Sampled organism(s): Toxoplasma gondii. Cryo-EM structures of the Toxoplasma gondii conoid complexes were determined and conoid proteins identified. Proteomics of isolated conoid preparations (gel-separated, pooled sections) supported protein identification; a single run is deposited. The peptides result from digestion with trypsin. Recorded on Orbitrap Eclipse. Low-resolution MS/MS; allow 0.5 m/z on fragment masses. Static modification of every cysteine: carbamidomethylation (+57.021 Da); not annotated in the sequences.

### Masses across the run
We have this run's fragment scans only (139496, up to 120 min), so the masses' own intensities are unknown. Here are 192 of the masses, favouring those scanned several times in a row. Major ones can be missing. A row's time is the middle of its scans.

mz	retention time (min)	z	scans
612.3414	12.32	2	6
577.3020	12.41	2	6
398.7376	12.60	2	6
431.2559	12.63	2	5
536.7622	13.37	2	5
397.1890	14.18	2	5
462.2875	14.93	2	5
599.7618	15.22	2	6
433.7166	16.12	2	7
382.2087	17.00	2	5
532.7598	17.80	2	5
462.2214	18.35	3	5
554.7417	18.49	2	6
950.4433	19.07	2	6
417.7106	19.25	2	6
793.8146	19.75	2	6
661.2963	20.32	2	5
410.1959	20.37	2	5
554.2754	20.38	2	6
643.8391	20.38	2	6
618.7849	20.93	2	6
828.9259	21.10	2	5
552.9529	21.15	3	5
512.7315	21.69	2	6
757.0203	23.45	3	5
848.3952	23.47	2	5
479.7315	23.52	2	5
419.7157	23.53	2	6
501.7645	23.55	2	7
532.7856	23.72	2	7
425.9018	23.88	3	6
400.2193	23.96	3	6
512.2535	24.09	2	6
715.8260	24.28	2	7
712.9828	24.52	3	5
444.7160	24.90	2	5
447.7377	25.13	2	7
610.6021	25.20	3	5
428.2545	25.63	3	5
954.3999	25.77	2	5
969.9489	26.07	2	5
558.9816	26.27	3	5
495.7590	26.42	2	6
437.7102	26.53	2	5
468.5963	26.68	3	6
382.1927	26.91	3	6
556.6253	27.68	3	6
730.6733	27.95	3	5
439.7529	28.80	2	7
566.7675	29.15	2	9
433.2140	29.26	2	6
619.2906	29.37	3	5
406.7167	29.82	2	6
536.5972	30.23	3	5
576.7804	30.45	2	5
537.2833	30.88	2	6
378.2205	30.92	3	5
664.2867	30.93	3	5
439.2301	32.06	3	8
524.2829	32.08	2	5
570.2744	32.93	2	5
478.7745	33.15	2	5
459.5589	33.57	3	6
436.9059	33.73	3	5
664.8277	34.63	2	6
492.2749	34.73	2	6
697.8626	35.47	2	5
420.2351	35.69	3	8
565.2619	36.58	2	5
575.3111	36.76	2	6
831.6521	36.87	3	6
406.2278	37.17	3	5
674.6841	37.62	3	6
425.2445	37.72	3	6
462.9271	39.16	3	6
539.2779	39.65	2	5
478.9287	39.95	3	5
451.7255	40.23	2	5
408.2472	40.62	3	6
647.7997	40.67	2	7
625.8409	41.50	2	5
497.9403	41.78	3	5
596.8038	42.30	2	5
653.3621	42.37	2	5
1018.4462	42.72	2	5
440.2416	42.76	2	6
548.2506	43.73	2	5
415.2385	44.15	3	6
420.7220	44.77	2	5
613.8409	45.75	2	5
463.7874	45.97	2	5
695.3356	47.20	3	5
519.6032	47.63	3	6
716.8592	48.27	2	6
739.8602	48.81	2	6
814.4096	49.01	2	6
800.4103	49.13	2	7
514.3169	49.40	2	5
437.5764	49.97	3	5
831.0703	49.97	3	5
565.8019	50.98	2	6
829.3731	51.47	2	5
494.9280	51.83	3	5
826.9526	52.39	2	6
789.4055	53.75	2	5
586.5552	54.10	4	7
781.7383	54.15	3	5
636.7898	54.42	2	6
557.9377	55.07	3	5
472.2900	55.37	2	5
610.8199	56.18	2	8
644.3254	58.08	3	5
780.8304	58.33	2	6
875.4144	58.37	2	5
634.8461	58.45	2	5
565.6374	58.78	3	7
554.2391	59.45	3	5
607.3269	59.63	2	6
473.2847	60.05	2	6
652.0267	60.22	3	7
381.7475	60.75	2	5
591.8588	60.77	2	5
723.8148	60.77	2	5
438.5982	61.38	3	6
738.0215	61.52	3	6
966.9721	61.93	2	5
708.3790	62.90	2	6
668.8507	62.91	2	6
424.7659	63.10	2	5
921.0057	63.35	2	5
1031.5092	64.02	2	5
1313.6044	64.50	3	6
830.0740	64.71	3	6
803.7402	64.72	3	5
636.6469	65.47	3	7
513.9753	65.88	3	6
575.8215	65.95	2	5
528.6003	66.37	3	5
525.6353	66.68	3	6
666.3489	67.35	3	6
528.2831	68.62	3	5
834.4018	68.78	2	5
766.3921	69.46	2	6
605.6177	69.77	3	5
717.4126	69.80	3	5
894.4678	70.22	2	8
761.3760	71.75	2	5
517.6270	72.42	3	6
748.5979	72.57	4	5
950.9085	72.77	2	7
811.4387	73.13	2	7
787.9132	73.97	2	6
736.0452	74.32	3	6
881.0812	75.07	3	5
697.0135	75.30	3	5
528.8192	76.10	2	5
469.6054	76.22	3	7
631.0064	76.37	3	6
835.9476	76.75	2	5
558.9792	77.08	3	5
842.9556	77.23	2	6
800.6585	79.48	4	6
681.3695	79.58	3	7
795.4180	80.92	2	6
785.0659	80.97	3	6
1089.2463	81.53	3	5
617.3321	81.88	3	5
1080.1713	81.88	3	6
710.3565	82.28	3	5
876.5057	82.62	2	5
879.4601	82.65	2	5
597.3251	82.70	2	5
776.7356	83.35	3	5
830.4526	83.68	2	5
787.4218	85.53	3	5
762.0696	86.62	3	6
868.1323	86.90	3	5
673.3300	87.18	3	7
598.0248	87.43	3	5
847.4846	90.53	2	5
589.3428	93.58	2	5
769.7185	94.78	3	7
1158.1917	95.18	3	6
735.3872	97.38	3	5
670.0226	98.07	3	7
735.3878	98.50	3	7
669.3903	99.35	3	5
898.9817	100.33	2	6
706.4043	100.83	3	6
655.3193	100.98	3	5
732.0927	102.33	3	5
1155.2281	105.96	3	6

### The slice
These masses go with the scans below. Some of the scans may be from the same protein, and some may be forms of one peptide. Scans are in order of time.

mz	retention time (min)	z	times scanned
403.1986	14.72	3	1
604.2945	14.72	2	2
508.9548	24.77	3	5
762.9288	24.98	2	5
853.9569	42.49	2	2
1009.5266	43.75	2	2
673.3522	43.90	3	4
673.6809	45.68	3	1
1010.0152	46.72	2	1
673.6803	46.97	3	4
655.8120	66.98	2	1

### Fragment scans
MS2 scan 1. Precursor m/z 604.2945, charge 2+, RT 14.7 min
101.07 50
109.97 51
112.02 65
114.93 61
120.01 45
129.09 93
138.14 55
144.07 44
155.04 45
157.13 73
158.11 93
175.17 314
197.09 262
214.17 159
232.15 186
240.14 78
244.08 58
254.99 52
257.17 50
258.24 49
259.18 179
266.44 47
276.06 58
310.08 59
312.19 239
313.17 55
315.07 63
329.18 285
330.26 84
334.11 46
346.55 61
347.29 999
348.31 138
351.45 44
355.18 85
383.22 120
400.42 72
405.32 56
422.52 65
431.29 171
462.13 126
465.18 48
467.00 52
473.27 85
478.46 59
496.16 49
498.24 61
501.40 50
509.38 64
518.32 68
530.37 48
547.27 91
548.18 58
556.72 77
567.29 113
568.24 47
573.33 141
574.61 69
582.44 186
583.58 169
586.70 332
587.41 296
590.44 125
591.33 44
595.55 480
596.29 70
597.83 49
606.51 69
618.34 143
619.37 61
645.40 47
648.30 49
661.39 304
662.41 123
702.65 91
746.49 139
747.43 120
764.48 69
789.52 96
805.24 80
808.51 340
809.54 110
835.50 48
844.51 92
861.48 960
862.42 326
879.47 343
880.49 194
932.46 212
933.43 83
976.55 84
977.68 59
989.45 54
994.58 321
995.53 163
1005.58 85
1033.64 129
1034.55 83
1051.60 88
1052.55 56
Assignments:
* 175.17 = y1 +R
* 276.06 = y2 +T
* 347.29 = y3 +A
* 462.13 = y4 +D
* 590.44 = y5 +Q
* 661.39 = y6 +A
* 808.51 = y7 +F
* 879.47 = y8 +A
* 994.58 = y9 +D
* 214.17 = b2 +GR
* 329.18 = b3 +D
* 547.27 = b5 +AF
* 618.34 = b6 +A
* 746.49 = b7 +Q
* 861.48 = b8 +D
* 932.46 = b9 +A
* 1033.64 = b10 +T
* 157.13 = y1-H2O
* 158.11 = y1-NH3
* 259.18 = y2-NH3
* 573.33 = y5-NH3
* 197.09 = b2-NH3
* 312.19 = b3-NH3
* 383.22 = b4-NH3
* 530.37 = b5-NH3
* 431.29 = b8²⁺ or y8-H2O²⁺
* 595.55 = prec-H2O²⁺
* 591.33 = y5 M+1
* 619.37 = b6 M+1
* 662.41 = y6 M+1
* 809.54 = y7 M+1
* 862.42 = b8 M+1
* 880.49 = y8 M+1
* 933.43 = b9 M+1
* 995.53 = y9 M+1
* 1034.55 = b10 M+1
Potential peptides:
1. GRDAFAQDATR, secure, 99%

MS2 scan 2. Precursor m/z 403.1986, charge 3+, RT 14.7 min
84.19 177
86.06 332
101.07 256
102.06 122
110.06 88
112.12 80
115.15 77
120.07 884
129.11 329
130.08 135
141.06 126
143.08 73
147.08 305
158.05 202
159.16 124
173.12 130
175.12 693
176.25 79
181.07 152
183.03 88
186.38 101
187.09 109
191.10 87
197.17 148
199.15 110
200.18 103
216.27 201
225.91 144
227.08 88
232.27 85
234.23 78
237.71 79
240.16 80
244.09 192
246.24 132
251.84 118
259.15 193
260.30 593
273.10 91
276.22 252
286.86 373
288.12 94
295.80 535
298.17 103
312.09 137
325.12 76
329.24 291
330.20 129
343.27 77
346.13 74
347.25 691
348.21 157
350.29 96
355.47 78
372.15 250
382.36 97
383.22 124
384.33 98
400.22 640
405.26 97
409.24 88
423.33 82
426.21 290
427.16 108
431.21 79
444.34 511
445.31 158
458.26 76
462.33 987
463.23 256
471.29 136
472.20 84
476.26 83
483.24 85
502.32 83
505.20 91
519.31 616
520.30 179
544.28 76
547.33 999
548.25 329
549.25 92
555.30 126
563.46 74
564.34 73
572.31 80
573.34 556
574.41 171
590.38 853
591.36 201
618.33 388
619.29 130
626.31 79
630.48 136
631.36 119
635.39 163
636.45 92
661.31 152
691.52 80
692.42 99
The same neutral mass as scan 1, at another charge and at about the same time. Recurring here: scan 1's b5, b6, y1, y2, y3, y4, y5 and y6.
Assignments:
* 175.12 = y1 +R
* 276.22 = y2 +T
* 347.25 = y3 +A
* 462.33 = y4 +D
* 590.38 = y5 +Q
* 295.80 = y5²⁺
* 661.31 = y6 +A
* 329.24 = b3 +GRD
* 400.22 = b4 +A
* 547.33 = b5 +F
* 618.33 = b6 +A
* 259.15 = y2-NH3
* 572.31 = y5-H2O
* 197.17 = b2-NH3
* 383.22 = b4-NH3
* 120.07 = F immonium
* 463.23 = y4 M+1
* 548.25 = b5 M+1
* 591.36 = y5 M+1
* 619.29 = b6 M+1
Potential peptides:
1. GRDAFAQDATR, secure, 99%

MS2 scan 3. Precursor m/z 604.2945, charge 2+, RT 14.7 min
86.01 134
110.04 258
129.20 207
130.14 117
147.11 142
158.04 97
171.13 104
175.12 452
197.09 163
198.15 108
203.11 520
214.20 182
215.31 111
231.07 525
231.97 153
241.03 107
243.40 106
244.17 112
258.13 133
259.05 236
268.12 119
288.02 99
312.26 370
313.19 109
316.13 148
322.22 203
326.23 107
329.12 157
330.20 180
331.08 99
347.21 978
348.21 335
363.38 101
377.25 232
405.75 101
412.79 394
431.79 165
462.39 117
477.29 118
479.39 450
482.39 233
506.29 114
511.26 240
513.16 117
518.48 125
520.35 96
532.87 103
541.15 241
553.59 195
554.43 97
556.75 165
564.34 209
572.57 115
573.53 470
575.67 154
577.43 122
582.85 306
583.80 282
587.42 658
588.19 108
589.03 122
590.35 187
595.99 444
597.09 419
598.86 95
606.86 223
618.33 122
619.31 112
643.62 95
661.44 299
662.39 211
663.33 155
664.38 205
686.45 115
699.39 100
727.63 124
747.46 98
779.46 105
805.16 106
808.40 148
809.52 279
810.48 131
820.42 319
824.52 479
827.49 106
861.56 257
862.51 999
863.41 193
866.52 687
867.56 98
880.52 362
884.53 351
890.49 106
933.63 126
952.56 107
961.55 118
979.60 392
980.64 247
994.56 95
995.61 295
The same precursor as scan 1 and at about the same time. Recurring here: scan 1's b6, y1, y3, y4, y5, y6, y7 and y9.
Assignments:
* 175.12 = y1 +R
* 347.21 = y3 +AT
* 462.39 = y4 +D
* 590.35 = y5 +Q
* 661.44 = y6 +A
* 808.40 = y7 +F
* 994.56 = y9 +DA
* 214.20 = b2 +GR
* 329.12 = b3 +D
* 618.33 = b6 +AFA
* 330.20 = y3-NH3
* 197.09 = b2-NH3
Potential peptides:
1. GRDAFAQDATR, secure, 99%

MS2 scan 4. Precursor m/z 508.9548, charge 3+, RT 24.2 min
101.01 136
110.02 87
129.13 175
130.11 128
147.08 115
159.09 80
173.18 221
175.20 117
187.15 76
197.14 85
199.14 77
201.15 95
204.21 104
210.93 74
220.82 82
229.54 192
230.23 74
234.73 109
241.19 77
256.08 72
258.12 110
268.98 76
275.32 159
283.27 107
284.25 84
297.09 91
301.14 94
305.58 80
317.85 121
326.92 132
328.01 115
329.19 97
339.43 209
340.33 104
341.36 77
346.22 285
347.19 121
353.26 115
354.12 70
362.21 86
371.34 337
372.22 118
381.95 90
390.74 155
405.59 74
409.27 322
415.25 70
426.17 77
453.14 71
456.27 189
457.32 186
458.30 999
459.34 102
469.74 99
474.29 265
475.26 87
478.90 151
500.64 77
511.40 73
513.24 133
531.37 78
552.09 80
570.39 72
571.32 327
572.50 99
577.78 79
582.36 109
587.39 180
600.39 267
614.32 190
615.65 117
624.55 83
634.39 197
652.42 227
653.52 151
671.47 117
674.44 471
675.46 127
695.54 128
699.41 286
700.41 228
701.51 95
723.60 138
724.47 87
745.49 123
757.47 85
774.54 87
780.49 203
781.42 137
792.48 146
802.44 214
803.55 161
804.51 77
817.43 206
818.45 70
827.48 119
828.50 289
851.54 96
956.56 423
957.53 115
Assignments:
* 147.08 = y1 +K
* 204.21 = y2 +G
* 275.32 = y3 +A
* 346.22 = y4 +A
* 474.29 = y5 +Q
* 587.39 = y6 +I
* 674.44 = y7 +S
* 745.49 = y8 +A
* 802.44 = y9 +G
* 577.78 = y13²⁺
* 371.34 = b3 +TRL
* 234.73 = b4²⁺ +P
* 283.27 = b5²⁺ +P
* 652.42 = b6 +S
* 326.92 = b6²⁺
* 362.21 = b7²⁺ +A
* 780.49 = b8 +G
* 390.74 = b8²⁺
* 851.54 = b9 +A
* 426.17 = b9²⁺
* 469.74 = b10²⁺ +S
* 129.13 = y1-H2O
* 187.15 = y2-NH3
* 456.27 = y5-H2O
* 570.39 = y6-NH3
* 241.19 = b2-NH3
* 230.23 = a2
* 634.39 = y14²⁺ or b6-H2O
* 372.22 = b3 M+1
* 475.26 = y5 M+1
* 675.46 = y7 M+1
Potential peptides:
1. TRLPPSAGASIQAAGK, secure, 99%

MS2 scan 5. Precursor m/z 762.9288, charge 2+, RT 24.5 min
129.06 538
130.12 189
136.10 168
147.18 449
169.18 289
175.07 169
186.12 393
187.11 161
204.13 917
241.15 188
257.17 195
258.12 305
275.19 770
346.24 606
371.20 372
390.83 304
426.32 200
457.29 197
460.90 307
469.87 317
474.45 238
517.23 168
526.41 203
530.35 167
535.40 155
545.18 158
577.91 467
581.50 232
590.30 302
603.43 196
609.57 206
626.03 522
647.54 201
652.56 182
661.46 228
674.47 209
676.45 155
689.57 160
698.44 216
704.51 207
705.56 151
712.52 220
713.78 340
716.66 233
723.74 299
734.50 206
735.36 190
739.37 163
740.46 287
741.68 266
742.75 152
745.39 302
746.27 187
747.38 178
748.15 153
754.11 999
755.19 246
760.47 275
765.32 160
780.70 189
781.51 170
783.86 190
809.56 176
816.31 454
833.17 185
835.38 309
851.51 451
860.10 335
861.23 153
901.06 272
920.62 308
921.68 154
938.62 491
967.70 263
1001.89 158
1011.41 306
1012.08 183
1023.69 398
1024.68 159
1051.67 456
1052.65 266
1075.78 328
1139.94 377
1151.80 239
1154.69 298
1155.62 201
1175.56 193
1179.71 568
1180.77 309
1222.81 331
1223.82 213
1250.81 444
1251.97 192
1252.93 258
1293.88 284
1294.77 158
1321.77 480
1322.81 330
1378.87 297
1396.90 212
The same neutral mass as scan 4, at another charge and at about the same time. The peaks in common include scan 4's y1, y2, y3, y4, y5, y7, y8 and y13²⁺.
Assignments:
* 147.18 = y1 +K
* 204.13 = y2 +G
* 275.19 = y3 +A
* 346.24 = y4 +A
* 474.45 = y5 +Q
* 674.47 = y7 +SI
* 745.39 = y8 +A
* 1154.69 = y13
* 577.91 = y13²⁺
* 712.52 = y15²⁺ +RL
* 258.12 = b2 +TR
* 371.20 = b3 +L
* 390.83 = b8²⁺
* 851.51 = b9 +A
* 938.62 = b10 +S
* 469.87 = b10²⁺
* 1051.67 = b11 +I
* 1179.71 = b12 +Q
* 1250.81 = b13 +A
* 626.03 = b13²⁺
* 1321.77 = b14 +A
* 1378.87 = b15 +G
* 129.06 = y1-H2O
* 186.12 = y2-H2O
* 257.17 = y3-H2O
* 457.29 = y5-NH3
* 241.15 = b2-NH3
* 652.56 = b6 or b14-H2O²⁺
* 754.11 = prec-H2O²⁺
* 746.27 = y8 M+1
* 1052.65 = b11 M+1
* 1155.62 = y13 M+1
* 1180.77 = b12 M+1
* 1251.97 = b13 M+1
* 1322.81 = b14 M+1
Potential peptides:
1. TRLPPSAGASIQAAGK, secure, 99%

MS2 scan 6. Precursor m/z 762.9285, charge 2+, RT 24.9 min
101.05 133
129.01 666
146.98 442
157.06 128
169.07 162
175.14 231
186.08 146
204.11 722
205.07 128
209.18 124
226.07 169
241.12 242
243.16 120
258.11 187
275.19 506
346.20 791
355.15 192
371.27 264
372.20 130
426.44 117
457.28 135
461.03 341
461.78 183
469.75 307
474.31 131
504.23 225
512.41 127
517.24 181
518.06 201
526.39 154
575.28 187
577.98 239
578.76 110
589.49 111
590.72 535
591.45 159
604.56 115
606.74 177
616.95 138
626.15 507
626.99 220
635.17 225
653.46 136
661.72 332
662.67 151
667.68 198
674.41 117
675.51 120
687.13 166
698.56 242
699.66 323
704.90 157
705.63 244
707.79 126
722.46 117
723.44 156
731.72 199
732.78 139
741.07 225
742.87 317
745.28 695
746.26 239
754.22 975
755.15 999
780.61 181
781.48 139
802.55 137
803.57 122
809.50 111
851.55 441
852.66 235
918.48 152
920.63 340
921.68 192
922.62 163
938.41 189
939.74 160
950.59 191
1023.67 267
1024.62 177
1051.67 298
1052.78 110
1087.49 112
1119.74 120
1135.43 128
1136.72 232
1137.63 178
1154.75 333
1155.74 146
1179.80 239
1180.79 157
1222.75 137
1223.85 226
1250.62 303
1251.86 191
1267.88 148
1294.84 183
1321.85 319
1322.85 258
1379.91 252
The same neutral mass as scan 4, at another charge. Shared peaks include scan 4's y2, y3, y4, y5, y7, y8, y9 and y13²⁺.
Assignments:
* 146.98 = y1 +K
* 204.11 = y2 +G
* 275.19 = y3 +A
* 346.20 = y4 +A
* 474.31 = y5 +Q
* 674.41 = y7 +SI
* 745.28 = y8 +A
* 802.55 = y9 +G
* 1154.75 = y13
* 577.98 = y13²⁺
* 1267.88 = y14 +L
* 258.11 = b2 +TR
* 371.27 = b3 +L
* 723.44 = b7
* 780.61 = b8 +G
* 851.55 = b9 +A
* 938.41 = b10 +S
* 469.75 = b10²⁺
* 1051.67 = b11 +I
* 1179.80 = b12 +Q
* 1250.62 = b13 +A
* 626.15 = b13²⁺
* 1321.85 = b14 +A
* 661.72 = b14²⁺
* 129.01 = y1-H2O
* 186.08 = y2-H2O
* 457.28 = y5-NH3
* 241.12 = b2-NH3
* 754.22 = prec-H2O²⁺
* 746.26 = y8 M+1
* 852.66 = b9 M+1
* 1052.78 = b11 M+1
* 1155.74 = y13 M+1
* 1180.79 = b12 M+1
* 1322.85 = b14 M+1
Potential peptides:
1. TRLPPSAGASIQAAGK, secure, 99%

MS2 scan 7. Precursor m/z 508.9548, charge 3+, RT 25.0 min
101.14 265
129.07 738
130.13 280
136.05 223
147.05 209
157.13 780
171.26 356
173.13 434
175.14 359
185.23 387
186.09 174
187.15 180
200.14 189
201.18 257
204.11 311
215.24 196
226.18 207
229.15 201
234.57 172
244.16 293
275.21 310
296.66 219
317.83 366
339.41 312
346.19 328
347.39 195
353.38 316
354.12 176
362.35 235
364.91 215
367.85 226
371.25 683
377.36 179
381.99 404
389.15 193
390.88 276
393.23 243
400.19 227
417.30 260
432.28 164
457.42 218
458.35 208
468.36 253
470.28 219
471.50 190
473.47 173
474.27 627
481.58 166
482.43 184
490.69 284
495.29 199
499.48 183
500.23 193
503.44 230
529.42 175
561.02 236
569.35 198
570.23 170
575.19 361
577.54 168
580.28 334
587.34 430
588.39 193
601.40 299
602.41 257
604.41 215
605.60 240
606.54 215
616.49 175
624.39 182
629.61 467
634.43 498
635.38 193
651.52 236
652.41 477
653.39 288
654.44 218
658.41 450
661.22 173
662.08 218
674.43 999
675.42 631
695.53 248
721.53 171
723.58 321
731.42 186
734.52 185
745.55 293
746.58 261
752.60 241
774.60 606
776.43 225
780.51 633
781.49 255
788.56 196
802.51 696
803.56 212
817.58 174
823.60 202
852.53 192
Same precursor as scan 4. Recurring here: that scan's y1, y2, y3, y4, y5, y6, y7 and y9.
Assignments:
* 147.05 = y1 +K
* 204.11 = y2 +G
* 275.21 = y3 +A
* 346.19 = y4 +A
* 474.27 = y5 +Q
* 587.34 = y6 +I
* 674.43 = y7 +S
* 802.51 = y9 +GA
* 529.42 = y12²⁺ +PSA
* 371.25 = b3 +TRL
* 468.36 = b4 +P
* 652.41 = b6 +PS
* 723.58 = b7 +A
* 362.35 = b7²⁺
* 780.51 = b8 +G
* 390.88 = b8²⁺
* 187.15 = y2-NH3
* 634.43 = y14²⁺ or b6-H2O
* 588.39 = y6 M+1
* 781.49 = b8 M+1
* 803.56 = y9 M+1
Potential peptides:
1. TRLPPSAGASIQAAGK, secure, 99%

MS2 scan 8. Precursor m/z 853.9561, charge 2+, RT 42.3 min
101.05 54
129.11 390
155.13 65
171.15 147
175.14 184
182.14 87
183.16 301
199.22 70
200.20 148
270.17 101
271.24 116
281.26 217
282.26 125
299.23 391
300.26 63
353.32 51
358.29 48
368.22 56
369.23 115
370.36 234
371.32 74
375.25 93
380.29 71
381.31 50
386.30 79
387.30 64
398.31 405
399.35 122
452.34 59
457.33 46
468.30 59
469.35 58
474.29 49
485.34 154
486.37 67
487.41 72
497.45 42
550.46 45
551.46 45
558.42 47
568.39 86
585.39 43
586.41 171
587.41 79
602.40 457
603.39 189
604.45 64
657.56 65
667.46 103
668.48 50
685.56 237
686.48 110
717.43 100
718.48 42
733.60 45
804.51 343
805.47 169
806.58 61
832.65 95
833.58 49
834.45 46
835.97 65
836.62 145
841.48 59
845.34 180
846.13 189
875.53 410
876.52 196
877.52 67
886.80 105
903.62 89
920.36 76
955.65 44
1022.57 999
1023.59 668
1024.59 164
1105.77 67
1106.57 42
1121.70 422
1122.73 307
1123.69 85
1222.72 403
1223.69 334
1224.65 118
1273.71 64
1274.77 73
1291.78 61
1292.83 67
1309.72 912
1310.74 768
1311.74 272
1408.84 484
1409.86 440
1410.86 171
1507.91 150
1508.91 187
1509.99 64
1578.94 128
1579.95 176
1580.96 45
Assignments:
* 175.14 = y1 +R
* 375.25 = y3 +AE
* 474.29 = y4 +V
* 602.40 = y5 +Q
* 717.43 = y6 +D
* 804.51 = y7 +S
* 875.53 = y8 +A
* 1022.57 = y9 +F
* 1121.70 = y10 +V
* 1222.72 = y11 +T
* 1309.72 = y12 +S
* 1408.84 = y13 +V
* 1507.91 = y14 +V
* 1578.94 = y15 +A
* 200.20 = b2 +KA
* 299.23 = b3 +V
* 398.31 = b4 +V
* 485.34 = b5 +S
* 586.41 = b6 +T
* 685.56 = b7 +V
* 832.65 = b8 +F
* 903.62 = b9 +A
* 1105.77 = b11 +SD
* 358.29 = y3-NH3
* 585.39 = y5-NH3
* 1291.78 = y12-H2O
* 182.14 = b2-H2O
* 183.16 = b2-NH3
* 281.26 = b3-H2O
* 380.29 = b4-H2O
* 468.30 = b5-NH3
* 568.39 = b6-H2O
* 667.46 = b7-H2O
* 271.24 = a3
* 370.36 = a4
* 558.42 = a6
* 657.56 = a7
* 845.34 = prec-H2O²⁺
* 399.35 = b4 M+1
* 486.37 = b5 M+1
* 587.41 = b6 M+1
* 603.39 = y5 M+1
* 686.48 = b7 M+1
* 718.48 = y6 M+1
* 805.47 = y7 M+1
* 833.58 = b8 M+1
* 876.52 = y8 M+1
* 1023.59 = y9 M+1
* 1106.57 = b11 M+1
* 1122.73 = y10 M+1
* 1223.69 = y11 M+1
* 1310.74 = y12 M+1
* 1409.86 = y13 M+1
Potential peptides:
1. KAVVSTVFASDQVAER, secure, 99%

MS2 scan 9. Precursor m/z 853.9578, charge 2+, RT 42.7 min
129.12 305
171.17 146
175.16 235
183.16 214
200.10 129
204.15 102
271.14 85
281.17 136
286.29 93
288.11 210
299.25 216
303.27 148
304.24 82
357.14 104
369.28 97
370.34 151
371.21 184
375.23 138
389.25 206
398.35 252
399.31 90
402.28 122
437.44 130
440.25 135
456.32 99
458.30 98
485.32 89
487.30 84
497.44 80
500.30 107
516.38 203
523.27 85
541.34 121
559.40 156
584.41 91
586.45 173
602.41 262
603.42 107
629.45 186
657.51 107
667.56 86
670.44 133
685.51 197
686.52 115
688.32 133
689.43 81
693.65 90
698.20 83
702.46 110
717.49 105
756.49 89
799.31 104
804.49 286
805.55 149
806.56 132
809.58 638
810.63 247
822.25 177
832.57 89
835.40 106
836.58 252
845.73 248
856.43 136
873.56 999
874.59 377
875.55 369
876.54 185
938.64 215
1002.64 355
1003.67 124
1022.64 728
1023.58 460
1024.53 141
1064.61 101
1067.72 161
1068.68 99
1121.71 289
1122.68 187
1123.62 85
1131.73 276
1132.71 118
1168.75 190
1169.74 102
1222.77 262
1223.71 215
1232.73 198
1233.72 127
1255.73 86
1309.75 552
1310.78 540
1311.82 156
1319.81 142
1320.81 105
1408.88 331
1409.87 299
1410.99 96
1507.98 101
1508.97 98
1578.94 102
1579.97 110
Same precursor as scan 8 and at about the same time. Recurring here: that scan's y8, y9, y10, y11, y12, y13, y14 and y15.
Assignments:
* 175.16 = y1 +R
* 304.24 = y2 +E
* 375.23 = y3 +A
* 602.41 = y5 +QV
* 717.49 = y6 +D
* 804.49 = y7 +S
* 875.55 = y8 +A
* 1022.64 = y9 +F
* 1121.71 = y10 +V
* 1222.77 = y11 +T
* 1309.75 = y12 +S
* 1408.88 = y13 +V
* 1507.98 = y14 +V
* 1578.94 = y15 +A
* 200.10 = b2 +KA
* 299.25 = b3 +V
* 398.35 = b4 +V
* 485.32 = b5 +S
* 586.45 = b6 +T
* 685.51 = b7 +V
* 832.57 = b8 +F
* 286.29 = y2-H2O
* 456.32 = y4-H2O
* 584.41 = y5-H2O
* 183.16 = b2-NH3
* 667.56 = b7-H2O
* 370.34 = a4
* 657.51 = a7
* 399.31 = b4 M+1
* 603.42 = y5 M+1
* 686.52 = b7 M+1
* 805.55 = y7 M+1
* 876.54 = y8 M+1
* 1023.58 = y9 M+1
* 1122.68 = y10 M+1
* 1223.71 = y11 M+1
* 1310.78 = y12 M+1
* 1409.87 = y13 M+1
* 1508.97 = y14 M+1
* 1579.97 = y15 M+1
Potential peptides:
1. KAVVSTVFASDQVAER, secure, 99%

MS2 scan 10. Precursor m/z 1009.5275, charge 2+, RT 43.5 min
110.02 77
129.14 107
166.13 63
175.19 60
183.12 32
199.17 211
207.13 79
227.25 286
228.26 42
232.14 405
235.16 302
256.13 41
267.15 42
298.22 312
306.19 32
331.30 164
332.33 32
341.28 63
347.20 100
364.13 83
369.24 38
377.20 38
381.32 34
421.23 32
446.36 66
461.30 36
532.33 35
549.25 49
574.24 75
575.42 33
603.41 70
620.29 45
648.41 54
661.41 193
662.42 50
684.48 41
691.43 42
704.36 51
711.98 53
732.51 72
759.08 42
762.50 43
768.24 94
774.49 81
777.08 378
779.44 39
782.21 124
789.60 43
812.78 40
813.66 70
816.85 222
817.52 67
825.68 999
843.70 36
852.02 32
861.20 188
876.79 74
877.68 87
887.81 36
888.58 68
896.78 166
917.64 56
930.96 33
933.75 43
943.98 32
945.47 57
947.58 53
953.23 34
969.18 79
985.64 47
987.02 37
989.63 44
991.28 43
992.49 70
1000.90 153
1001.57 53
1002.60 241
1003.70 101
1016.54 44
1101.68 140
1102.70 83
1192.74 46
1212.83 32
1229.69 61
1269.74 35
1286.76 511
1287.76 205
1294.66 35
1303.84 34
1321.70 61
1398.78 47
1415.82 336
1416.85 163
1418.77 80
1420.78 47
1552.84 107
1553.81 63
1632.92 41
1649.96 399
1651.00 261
Assignments:
* 175.19 = y1 +R
* 232.14 = y2 +G
* 347.20 = y3 +D
* 446.36 = y4 +V
* 574.24 = y5 +Q
* 661.41 = y6 +S
* 774.49 = y7 +L
* 888.58 = y8 +N
* 1002.60 = y9 +N
* 1101.68 = y10 +V
* 1229.69 = y11 +Q
* 1286.76 = y12 +G
* 1415.82 = y13 +E
* 1552.84 = y14 +H
* 777.08 = y14²⁺
* 1649.96 = y15 +P
* 825.68 = y15²⁺
* 861.20 = y16²⁺ +A
* 896.78 = y17²⁺ +A
* 953.23 = y18²⁺ +I
* 227.25 = b2 +LI
* 298.22 = b3 +A
* 369.24 = b4 +A
* 603.41 = b6 +PH
* 732.51 = b7 +E
* 789.60 = b8 +G
* 917.64 = b9 +Q
* 1016.54 = b10 +V
* 985.64 = y9-NH3
* 1269.74 = y12-NH3
* 1398.78 = y13-NH3
* 768.24 = y14-H2O²⁺
* 1632.92 = y15-NH3
* 199.17 = a2
* 341.28 = a4
* 1000.90 = prec-H2O²⁺
* 662.42 = y6 M+1
* 1003.70 = y9 M+1
* 1102.70 = y10 M+1
* 1287.76 = y12 M+1
* 1416.85 = y13 M+1
* 1553.81 = y14 M+1
* 1651.00 = y15 M+1
Potential peptides:
1. LIAAPHEGQVNNLSQVDGR, secure, 99%

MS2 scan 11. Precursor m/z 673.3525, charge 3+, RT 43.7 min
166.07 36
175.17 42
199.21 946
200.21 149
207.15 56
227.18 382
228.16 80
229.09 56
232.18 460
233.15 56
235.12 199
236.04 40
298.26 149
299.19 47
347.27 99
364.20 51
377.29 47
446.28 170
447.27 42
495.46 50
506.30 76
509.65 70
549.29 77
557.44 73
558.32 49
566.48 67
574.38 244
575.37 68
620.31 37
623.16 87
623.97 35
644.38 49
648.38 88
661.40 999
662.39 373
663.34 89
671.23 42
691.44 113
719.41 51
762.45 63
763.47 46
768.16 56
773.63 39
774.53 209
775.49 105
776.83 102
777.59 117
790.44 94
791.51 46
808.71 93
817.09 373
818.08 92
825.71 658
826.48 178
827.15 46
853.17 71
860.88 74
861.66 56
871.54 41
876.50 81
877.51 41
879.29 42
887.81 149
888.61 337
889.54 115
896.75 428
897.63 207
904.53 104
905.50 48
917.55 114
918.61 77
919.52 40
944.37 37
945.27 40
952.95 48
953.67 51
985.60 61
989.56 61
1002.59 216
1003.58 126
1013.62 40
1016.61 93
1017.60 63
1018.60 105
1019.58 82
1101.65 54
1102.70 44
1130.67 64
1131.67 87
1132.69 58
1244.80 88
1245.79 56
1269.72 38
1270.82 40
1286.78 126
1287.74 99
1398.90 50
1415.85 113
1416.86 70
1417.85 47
The same neutral mass as scan 10, in a different charge state and at about the same time. The peaks in common include that scan's y8, y9, y10, y12, y13, y14²⁺, y15²⁺ and y17²⁺.
Assignments:
* 175.17 = y1 +R
* 232.18 = y2 +G
* 347.27 = y3 +D
* 446.28 = y4 +V
* 574.38 = y5 +Q
* 661.40 = y6 +S
* 774.53 = y7 +L
* 888.61 = y8 +N
* 1002.59 = y9 +N
* 1101.65 = y10 +V
* 1286.78 = y12 +GQ
* 1415.85 = y13 +E
* 776.83 = y14²⁺ +H
* 825.71 = y15²⁺ +P
* 896.75 = y17²⁺ +AA
* 227.18 = b2 +LI
* 298.26 = b3 +A
* 917.55 = b9
* 1016.61 = b10 +V
* 1130.67 = b11 +N
* 1244.80 = b12 +N
* 623.16 = b12²⁺
* 871.54 = y8-NH3
* 1269.72 = y12-NH3
* 199.21 = a2
* 447.27 = y4 M+1
* 575.37 = y5 M+1
* 662.39 = y6 M+1
* 775.49 = y7 M+1
* 889.54 = y8 M+1
* 918.61 = b9 M+1
* 1003.58 = y9 M+1
* 1017.60 = b10 M+1
* 1102.70 = y10 M+1
* 1245.79 = b12 M+1
* 1287.74 = y12 M+1
* 1416.86 = y13 M+1
Potential peptides:
1. LIAAPHEGQVNNLSQVDGR, secure, 99%

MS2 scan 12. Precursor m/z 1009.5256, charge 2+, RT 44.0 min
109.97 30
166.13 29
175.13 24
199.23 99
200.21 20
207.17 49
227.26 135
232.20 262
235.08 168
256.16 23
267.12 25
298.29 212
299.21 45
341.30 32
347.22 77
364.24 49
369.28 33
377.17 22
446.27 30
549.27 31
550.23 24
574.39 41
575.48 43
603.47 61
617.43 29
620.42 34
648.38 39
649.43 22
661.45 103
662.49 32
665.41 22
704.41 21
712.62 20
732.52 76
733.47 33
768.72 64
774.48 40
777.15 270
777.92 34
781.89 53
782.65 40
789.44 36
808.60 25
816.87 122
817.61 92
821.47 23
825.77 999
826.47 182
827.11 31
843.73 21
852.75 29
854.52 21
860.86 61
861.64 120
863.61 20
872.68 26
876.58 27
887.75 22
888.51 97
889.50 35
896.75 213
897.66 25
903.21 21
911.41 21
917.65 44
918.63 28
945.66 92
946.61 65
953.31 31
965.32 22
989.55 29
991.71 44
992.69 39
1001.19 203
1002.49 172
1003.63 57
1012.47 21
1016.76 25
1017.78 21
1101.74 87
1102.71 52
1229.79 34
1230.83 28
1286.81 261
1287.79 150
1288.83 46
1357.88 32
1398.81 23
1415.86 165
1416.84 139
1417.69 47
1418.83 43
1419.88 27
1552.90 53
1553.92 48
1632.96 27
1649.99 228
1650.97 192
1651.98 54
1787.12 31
The same neutral mass as scan 11, in a different charge state and at about the same time. Shared peaks include scan 11's y8, y9, y10, y12, y13, y14²⁺, y15²⁺ and y17²⁺.
Assignments:
* 175.13 = y1 +R
* 232.20 = y2 +G
* 347.22 = y3 +D
* 446.27 = y4 +V
* 574.39 = y5 +Q
* 661.45 = y6 +S
* 774.48 = y7 +L
* 888.51 = y8 +N
* 1002.49 = y9 +N
* 1101.74 = y10 +V
* 1229.79 = y11 +Q
* 1286.81 = y12 +G
* 1415.86 = y13 +E
* 1552.90 = y14 +H
* 777.15 = y14²⁺
* 1649.99 = y15 +P
* 825.77 = y15²⁺
* 896.75 = y17²⁺ +AA
* 227.26 = b2 +LI
* 298.29 = b3 +A
* 369.28 = b4 +A
* 603.47 = b6 +PH
* 732.52 = b7 +E
* 789.44 = b8 +G
* 917.65 = b9 +Q
* 1016.76 = b10 +V
* 1357.88 = b13 +NNL
* 1787.12 = b17
* 1398.81 = y13-NH3
* 199.23 = a2
* 341.30 = a4
* 575.48 = a6
* 704.41 = a7
* 662.49 = y6 M+1
* 733.47 = b7 M+1
* 889.50 = y8 M+1
* 918.63 = b9 M+1
* 1003.63 = y9 M+1
* 1230.83 = y11 M+1
* 1287.79 = y12 M+1
* 1416.84 = y13 M+1
* 1553.92 = y14 M+1
* 1650.97 = y15 M+1
Potential peptides:
1. LIAAPHEGQVNNLSQVDGR, secure, 99%

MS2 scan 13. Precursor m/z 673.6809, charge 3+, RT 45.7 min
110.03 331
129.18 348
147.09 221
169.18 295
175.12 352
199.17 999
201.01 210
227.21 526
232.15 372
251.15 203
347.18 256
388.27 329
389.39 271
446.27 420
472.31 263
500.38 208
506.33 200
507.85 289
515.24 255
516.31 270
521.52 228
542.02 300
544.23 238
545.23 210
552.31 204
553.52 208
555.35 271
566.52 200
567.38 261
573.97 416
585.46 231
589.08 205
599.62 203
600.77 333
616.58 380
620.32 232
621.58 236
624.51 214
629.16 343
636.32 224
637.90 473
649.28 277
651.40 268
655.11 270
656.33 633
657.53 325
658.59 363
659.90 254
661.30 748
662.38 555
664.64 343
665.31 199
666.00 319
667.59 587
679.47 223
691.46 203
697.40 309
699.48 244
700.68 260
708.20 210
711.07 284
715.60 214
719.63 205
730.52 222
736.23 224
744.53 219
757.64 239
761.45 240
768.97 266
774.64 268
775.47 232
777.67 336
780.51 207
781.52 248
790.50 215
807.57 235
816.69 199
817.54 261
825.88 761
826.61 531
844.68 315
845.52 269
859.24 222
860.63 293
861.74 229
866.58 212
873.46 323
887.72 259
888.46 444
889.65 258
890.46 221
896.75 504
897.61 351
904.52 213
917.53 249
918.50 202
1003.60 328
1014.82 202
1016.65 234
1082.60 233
Compared with scan 10, this peptide measures about 0.98 Da heavier. Recurring here: that scan's y1, y2, y3, y4, y6, y8, y15²⁺ and y17²⁺.
Assignments:
* 175.12 = y1 +R
* 232.15 = y2 +G
* 347.18 = y3 +D
* 446.27 = y4 +V
* 661.30 = y6 +SQ
* 888.46 = y8 +NL
* 1003.60 = y9 +N[Deamidated]
* 777.67 = y14²⁺
* 825.88 = y15²⁺ +P
* 896.75 = y17²⁺ +AA
* 227.21 = b2 +LI
* 917.53 = b9
* 1016.65 = b10 +V
* 566.52 = b11²⁺ +N[Deamidated]
* 199.17 = a2
* 761.45 = a8
* 667.59 = prec-H2O³⁺
* 110.03 = H immonium
* 889.65 = y8 M+1
Potential peptides:
1. LIAAPHEGQVN[Deamidated]NLSQVDGR, favoured, 80%
2. LIAAPHEGQVNN[Deamidated]LSQVDGR, outside chance, 10%

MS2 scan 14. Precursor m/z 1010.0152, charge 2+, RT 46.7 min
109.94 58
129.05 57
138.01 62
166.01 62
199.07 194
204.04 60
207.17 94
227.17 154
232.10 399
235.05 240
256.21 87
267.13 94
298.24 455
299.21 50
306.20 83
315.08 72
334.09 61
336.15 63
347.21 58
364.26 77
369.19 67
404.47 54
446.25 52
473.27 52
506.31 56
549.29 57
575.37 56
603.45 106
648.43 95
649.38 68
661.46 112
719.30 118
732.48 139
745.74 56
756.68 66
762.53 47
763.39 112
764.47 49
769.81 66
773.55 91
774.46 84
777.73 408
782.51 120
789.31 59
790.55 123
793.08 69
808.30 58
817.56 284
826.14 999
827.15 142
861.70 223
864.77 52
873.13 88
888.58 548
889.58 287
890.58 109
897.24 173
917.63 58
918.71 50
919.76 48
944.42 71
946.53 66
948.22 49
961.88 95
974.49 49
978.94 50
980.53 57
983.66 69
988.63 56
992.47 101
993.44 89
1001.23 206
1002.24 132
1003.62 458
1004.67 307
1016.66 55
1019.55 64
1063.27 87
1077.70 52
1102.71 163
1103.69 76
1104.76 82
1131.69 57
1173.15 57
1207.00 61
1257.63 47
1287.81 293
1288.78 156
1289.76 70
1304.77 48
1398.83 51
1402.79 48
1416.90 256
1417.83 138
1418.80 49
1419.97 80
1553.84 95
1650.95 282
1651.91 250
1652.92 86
Relative to scan 10, the neutral mass is about 0.98 Da heavier. Shared peaks include scan 10's b10, y2, y3, y4, y6, y8, y15²⁺ and y17²⁺.
Assignments:
* 232.10 = y2 +GR
* 347.21 = y3 +D
* 446.25 = y4 +V
* 661.46 = y6 +SQ
* 888.58 = y8 +NL
* 1003.62 = y9 +N[Deamidated]
* 1102.71 = y10 +V
* 1287.81 = y12 +GQ
* 1416.90 = y13 +E
* 1553.84 = y14 +H
* 777.73 = y14²⁺
* 1650.95 = y15 +P
* 826.14 = y15²⁺
* 861.70 = y16²⁺ +A
* 897.24 = y17²⁺ +A
* 227.17 = b2 +LI
* 298.24 = b3 +A
* 369.19 = b4 +A
* 603.45 = b6 +PH
* 732.48 = b7 +E
* 917.63 = b9 +GQ
* 1016.66 = b10 +V
* 1131.69 = b11 +N[Deamidated]
* 1398.83 = y13-H2O
* 575.37 = a6
* 988.63 = a10
* 1001.23 = prec-H2O²⁺
* 889.58 = y8 M+1
* 1004.67 = y9 M+1
* 1288.78 = y12 M+1
* 1417.83 = y13 M+1
* 1651.91 = y15 M+1
Potential peptides:
1. LIAAPHEGQVN[Deamidated]NLSQVDGR, probable, 85%
2. LIAAPHEGQVNN[Deamidated]LSQVDGR, outside chance, 10%

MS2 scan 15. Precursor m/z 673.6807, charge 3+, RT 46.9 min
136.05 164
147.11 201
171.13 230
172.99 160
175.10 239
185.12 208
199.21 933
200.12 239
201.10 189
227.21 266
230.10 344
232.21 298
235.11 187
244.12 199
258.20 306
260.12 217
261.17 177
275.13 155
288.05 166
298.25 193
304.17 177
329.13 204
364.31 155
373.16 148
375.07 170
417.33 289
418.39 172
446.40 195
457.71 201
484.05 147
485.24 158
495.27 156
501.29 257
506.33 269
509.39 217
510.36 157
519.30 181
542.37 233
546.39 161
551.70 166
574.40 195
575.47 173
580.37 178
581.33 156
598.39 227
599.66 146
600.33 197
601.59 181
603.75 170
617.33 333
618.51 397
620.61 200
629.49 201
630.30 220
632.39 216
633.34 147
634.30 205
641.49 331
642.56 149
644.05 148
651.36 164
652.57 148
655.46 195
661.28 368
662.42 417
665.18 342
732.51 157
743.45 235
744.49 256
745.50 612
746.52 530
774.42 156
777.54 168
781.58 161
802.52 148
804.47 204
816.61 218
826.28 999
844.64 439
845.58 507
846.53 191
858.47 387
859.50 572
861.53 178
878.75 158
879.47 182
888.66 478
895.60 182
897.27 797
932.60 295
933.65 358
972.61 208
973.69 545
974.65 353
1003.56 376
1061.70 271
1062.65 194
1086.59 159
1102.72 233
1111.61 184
The same neutral mass as scan 14, in a different charge state and at about the same time. The peaks in common include that scan's y6, y8, y9, y10, y14²⁺, y15²⁺, y16²⁺ and y17²⁺.
Assignments:
* 175.10 = y1 +R
* 232.21 = y2 +G
* 446.40 = y4 +VD
* 574.40 = y5 +Q
* 661.28 = y6 +S
* 774.42 = y7 +L
* 888.66 = y8 +N
* 1003.56 = y9 +N[Deamidated]
* 1102.72 = y10 +V
* 777.54 = y14²⁺
* 826.28 = y15²⁺ +P
* 861.53 = y16²⁺ +A
* 897.27 = y17²⁺ +A
* 227.21 = b2 +LI
* 298.25 = b3 +A
* 732.51 = b7
* 199.21 = a2
Potential peptides:
1. LIAAPHEGQVN[Deamidated]NLSQVDGR, probable, 90%
2. LIAAPHEGQVNN[Deamidated]LSQVDGR, outside chance, 5%

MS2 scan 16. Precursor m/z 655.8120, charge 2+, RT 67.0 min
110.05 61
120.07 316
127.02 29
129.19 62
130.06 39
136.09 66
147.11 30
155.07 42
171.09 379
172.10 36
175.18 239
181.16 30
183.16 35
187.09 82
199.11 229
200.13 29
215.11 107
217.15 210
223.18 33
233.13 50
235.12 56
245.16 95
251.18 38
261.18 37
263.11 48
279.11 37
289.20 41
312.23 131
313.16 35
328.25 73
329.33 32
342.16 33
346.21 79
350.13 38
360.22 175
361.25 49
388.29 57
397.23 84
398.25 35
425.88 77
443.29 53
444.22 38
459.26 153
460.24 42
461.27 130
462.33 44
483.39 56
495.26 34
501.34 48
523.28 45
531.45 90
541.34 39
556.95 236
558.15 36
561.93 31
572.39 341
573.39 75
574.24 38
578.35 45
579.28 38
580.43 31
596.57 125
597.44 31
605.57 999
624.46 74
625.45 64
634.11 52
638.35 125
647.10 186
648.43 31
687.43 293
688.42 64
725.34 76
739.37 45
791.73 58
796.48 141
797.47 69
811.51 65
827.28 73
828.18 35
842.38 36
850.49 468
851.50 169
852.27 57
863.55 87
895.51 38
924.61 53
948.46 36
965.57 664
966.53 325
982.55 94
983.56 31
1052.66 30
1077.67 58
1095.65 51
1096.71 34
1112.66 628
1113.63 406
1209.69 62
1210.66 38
Assignments:
* 175.18 = y1 +R
* 312.23 = y2 +H
* 459.26 = y3 +F
* 572.39 = y4 +L
* 687.43 = y5 +D
* 850.49 = y6 +Y
* 965.57 = y7 +D
* 1112.66 = y8 +F
* 556.95 = y8²⁺
* 1209.69 = y9 +P
* 605.57 = y9²⁺
* 199.11 = b2 +TP
* 346.21 = b3 +F
* 461.27 = b4 +D
* 624.46 = b5 +Y
* 739.37 = b6 +D
* 948.46 = y7-NH3
* 596.57 = y9-H2O²⁺
* 181.16 = b2-H2O
* 328.25 = b3-H2O
* 443.29 = b4-H2O
* 171.09 = a2
* 647.10 = prec-H2O²⁺
* 110.05 = H immonium
* 120.07 = F immonium
* 136.09 = Y immonium
* 460.24 = y3 M+1
* 462.33 = b4 M+1
* 573.39 = y4 M+1
* 688.42 = y5 M+1
* 851.50 = y6 M+1
* 966.53 = y7 M+1
* 1113.63 = y8 M+1
* 1210.66 = y9 M+1
Potential peptides:
1. TPFDYDLFHR, secure, 99%

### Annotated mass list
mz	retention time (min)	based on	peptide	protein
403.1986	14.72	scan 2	GRDAFAQDATR	Uncharacterized protein (S8EZW4)
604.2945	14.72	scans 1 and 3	GRDAFAQDATR	Uncharacterized protein (S8EZW4)
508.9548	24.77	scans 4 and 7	TRLPPSAGASIQAAGK	Uncharacterized protein (S8EZW4)
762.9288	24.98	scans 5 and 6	TRLPPSAGASIQAAGK	Uncharacterized protein (S8EZW4)
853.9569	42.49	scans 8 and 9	KAVVSTVFASDQVAER	Uncharacterized protein (S8EZW4)
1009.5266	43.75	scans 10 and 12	LIAAPHEGQVNNLSQVDGR	Uncharacterized protein (S8EZW4)
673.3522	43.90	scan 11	LIAAPHEGQVNNLSQVDGR	Uncharacterized protein (S8EZW4)
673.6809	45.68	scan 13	LIAAPHEGQVN[Deamidated]NLSQVDGR (site uncertain)	Uncharacterized protein (S8EZW4)
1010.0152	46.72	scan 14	LIAAPHEGQVN[Deamidated]NLSQVDGR (site uncertain)	Uncharacterized protein (S8EZW4)
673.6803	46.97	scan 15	LIAAPHEGQVN[Deamidated]NLSQVDGR (site uncertain)	Uncharacterized protein (S8EZW4)
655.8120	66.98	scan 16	TPFDYDLFHR	Uncharacterized protein (S8EZW4)

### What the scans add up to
- Scans 1, 2, 3, 4, 5, 6, 7, 8, 9, 10, 11, 12, 13, 14, 15 and 16: 5 peptides of Uncharacterized protein (TGME49_235380, S8EZW4). These scans cover residues 151-169, 205-215, 230-255 and 267-282 of its 583 residues.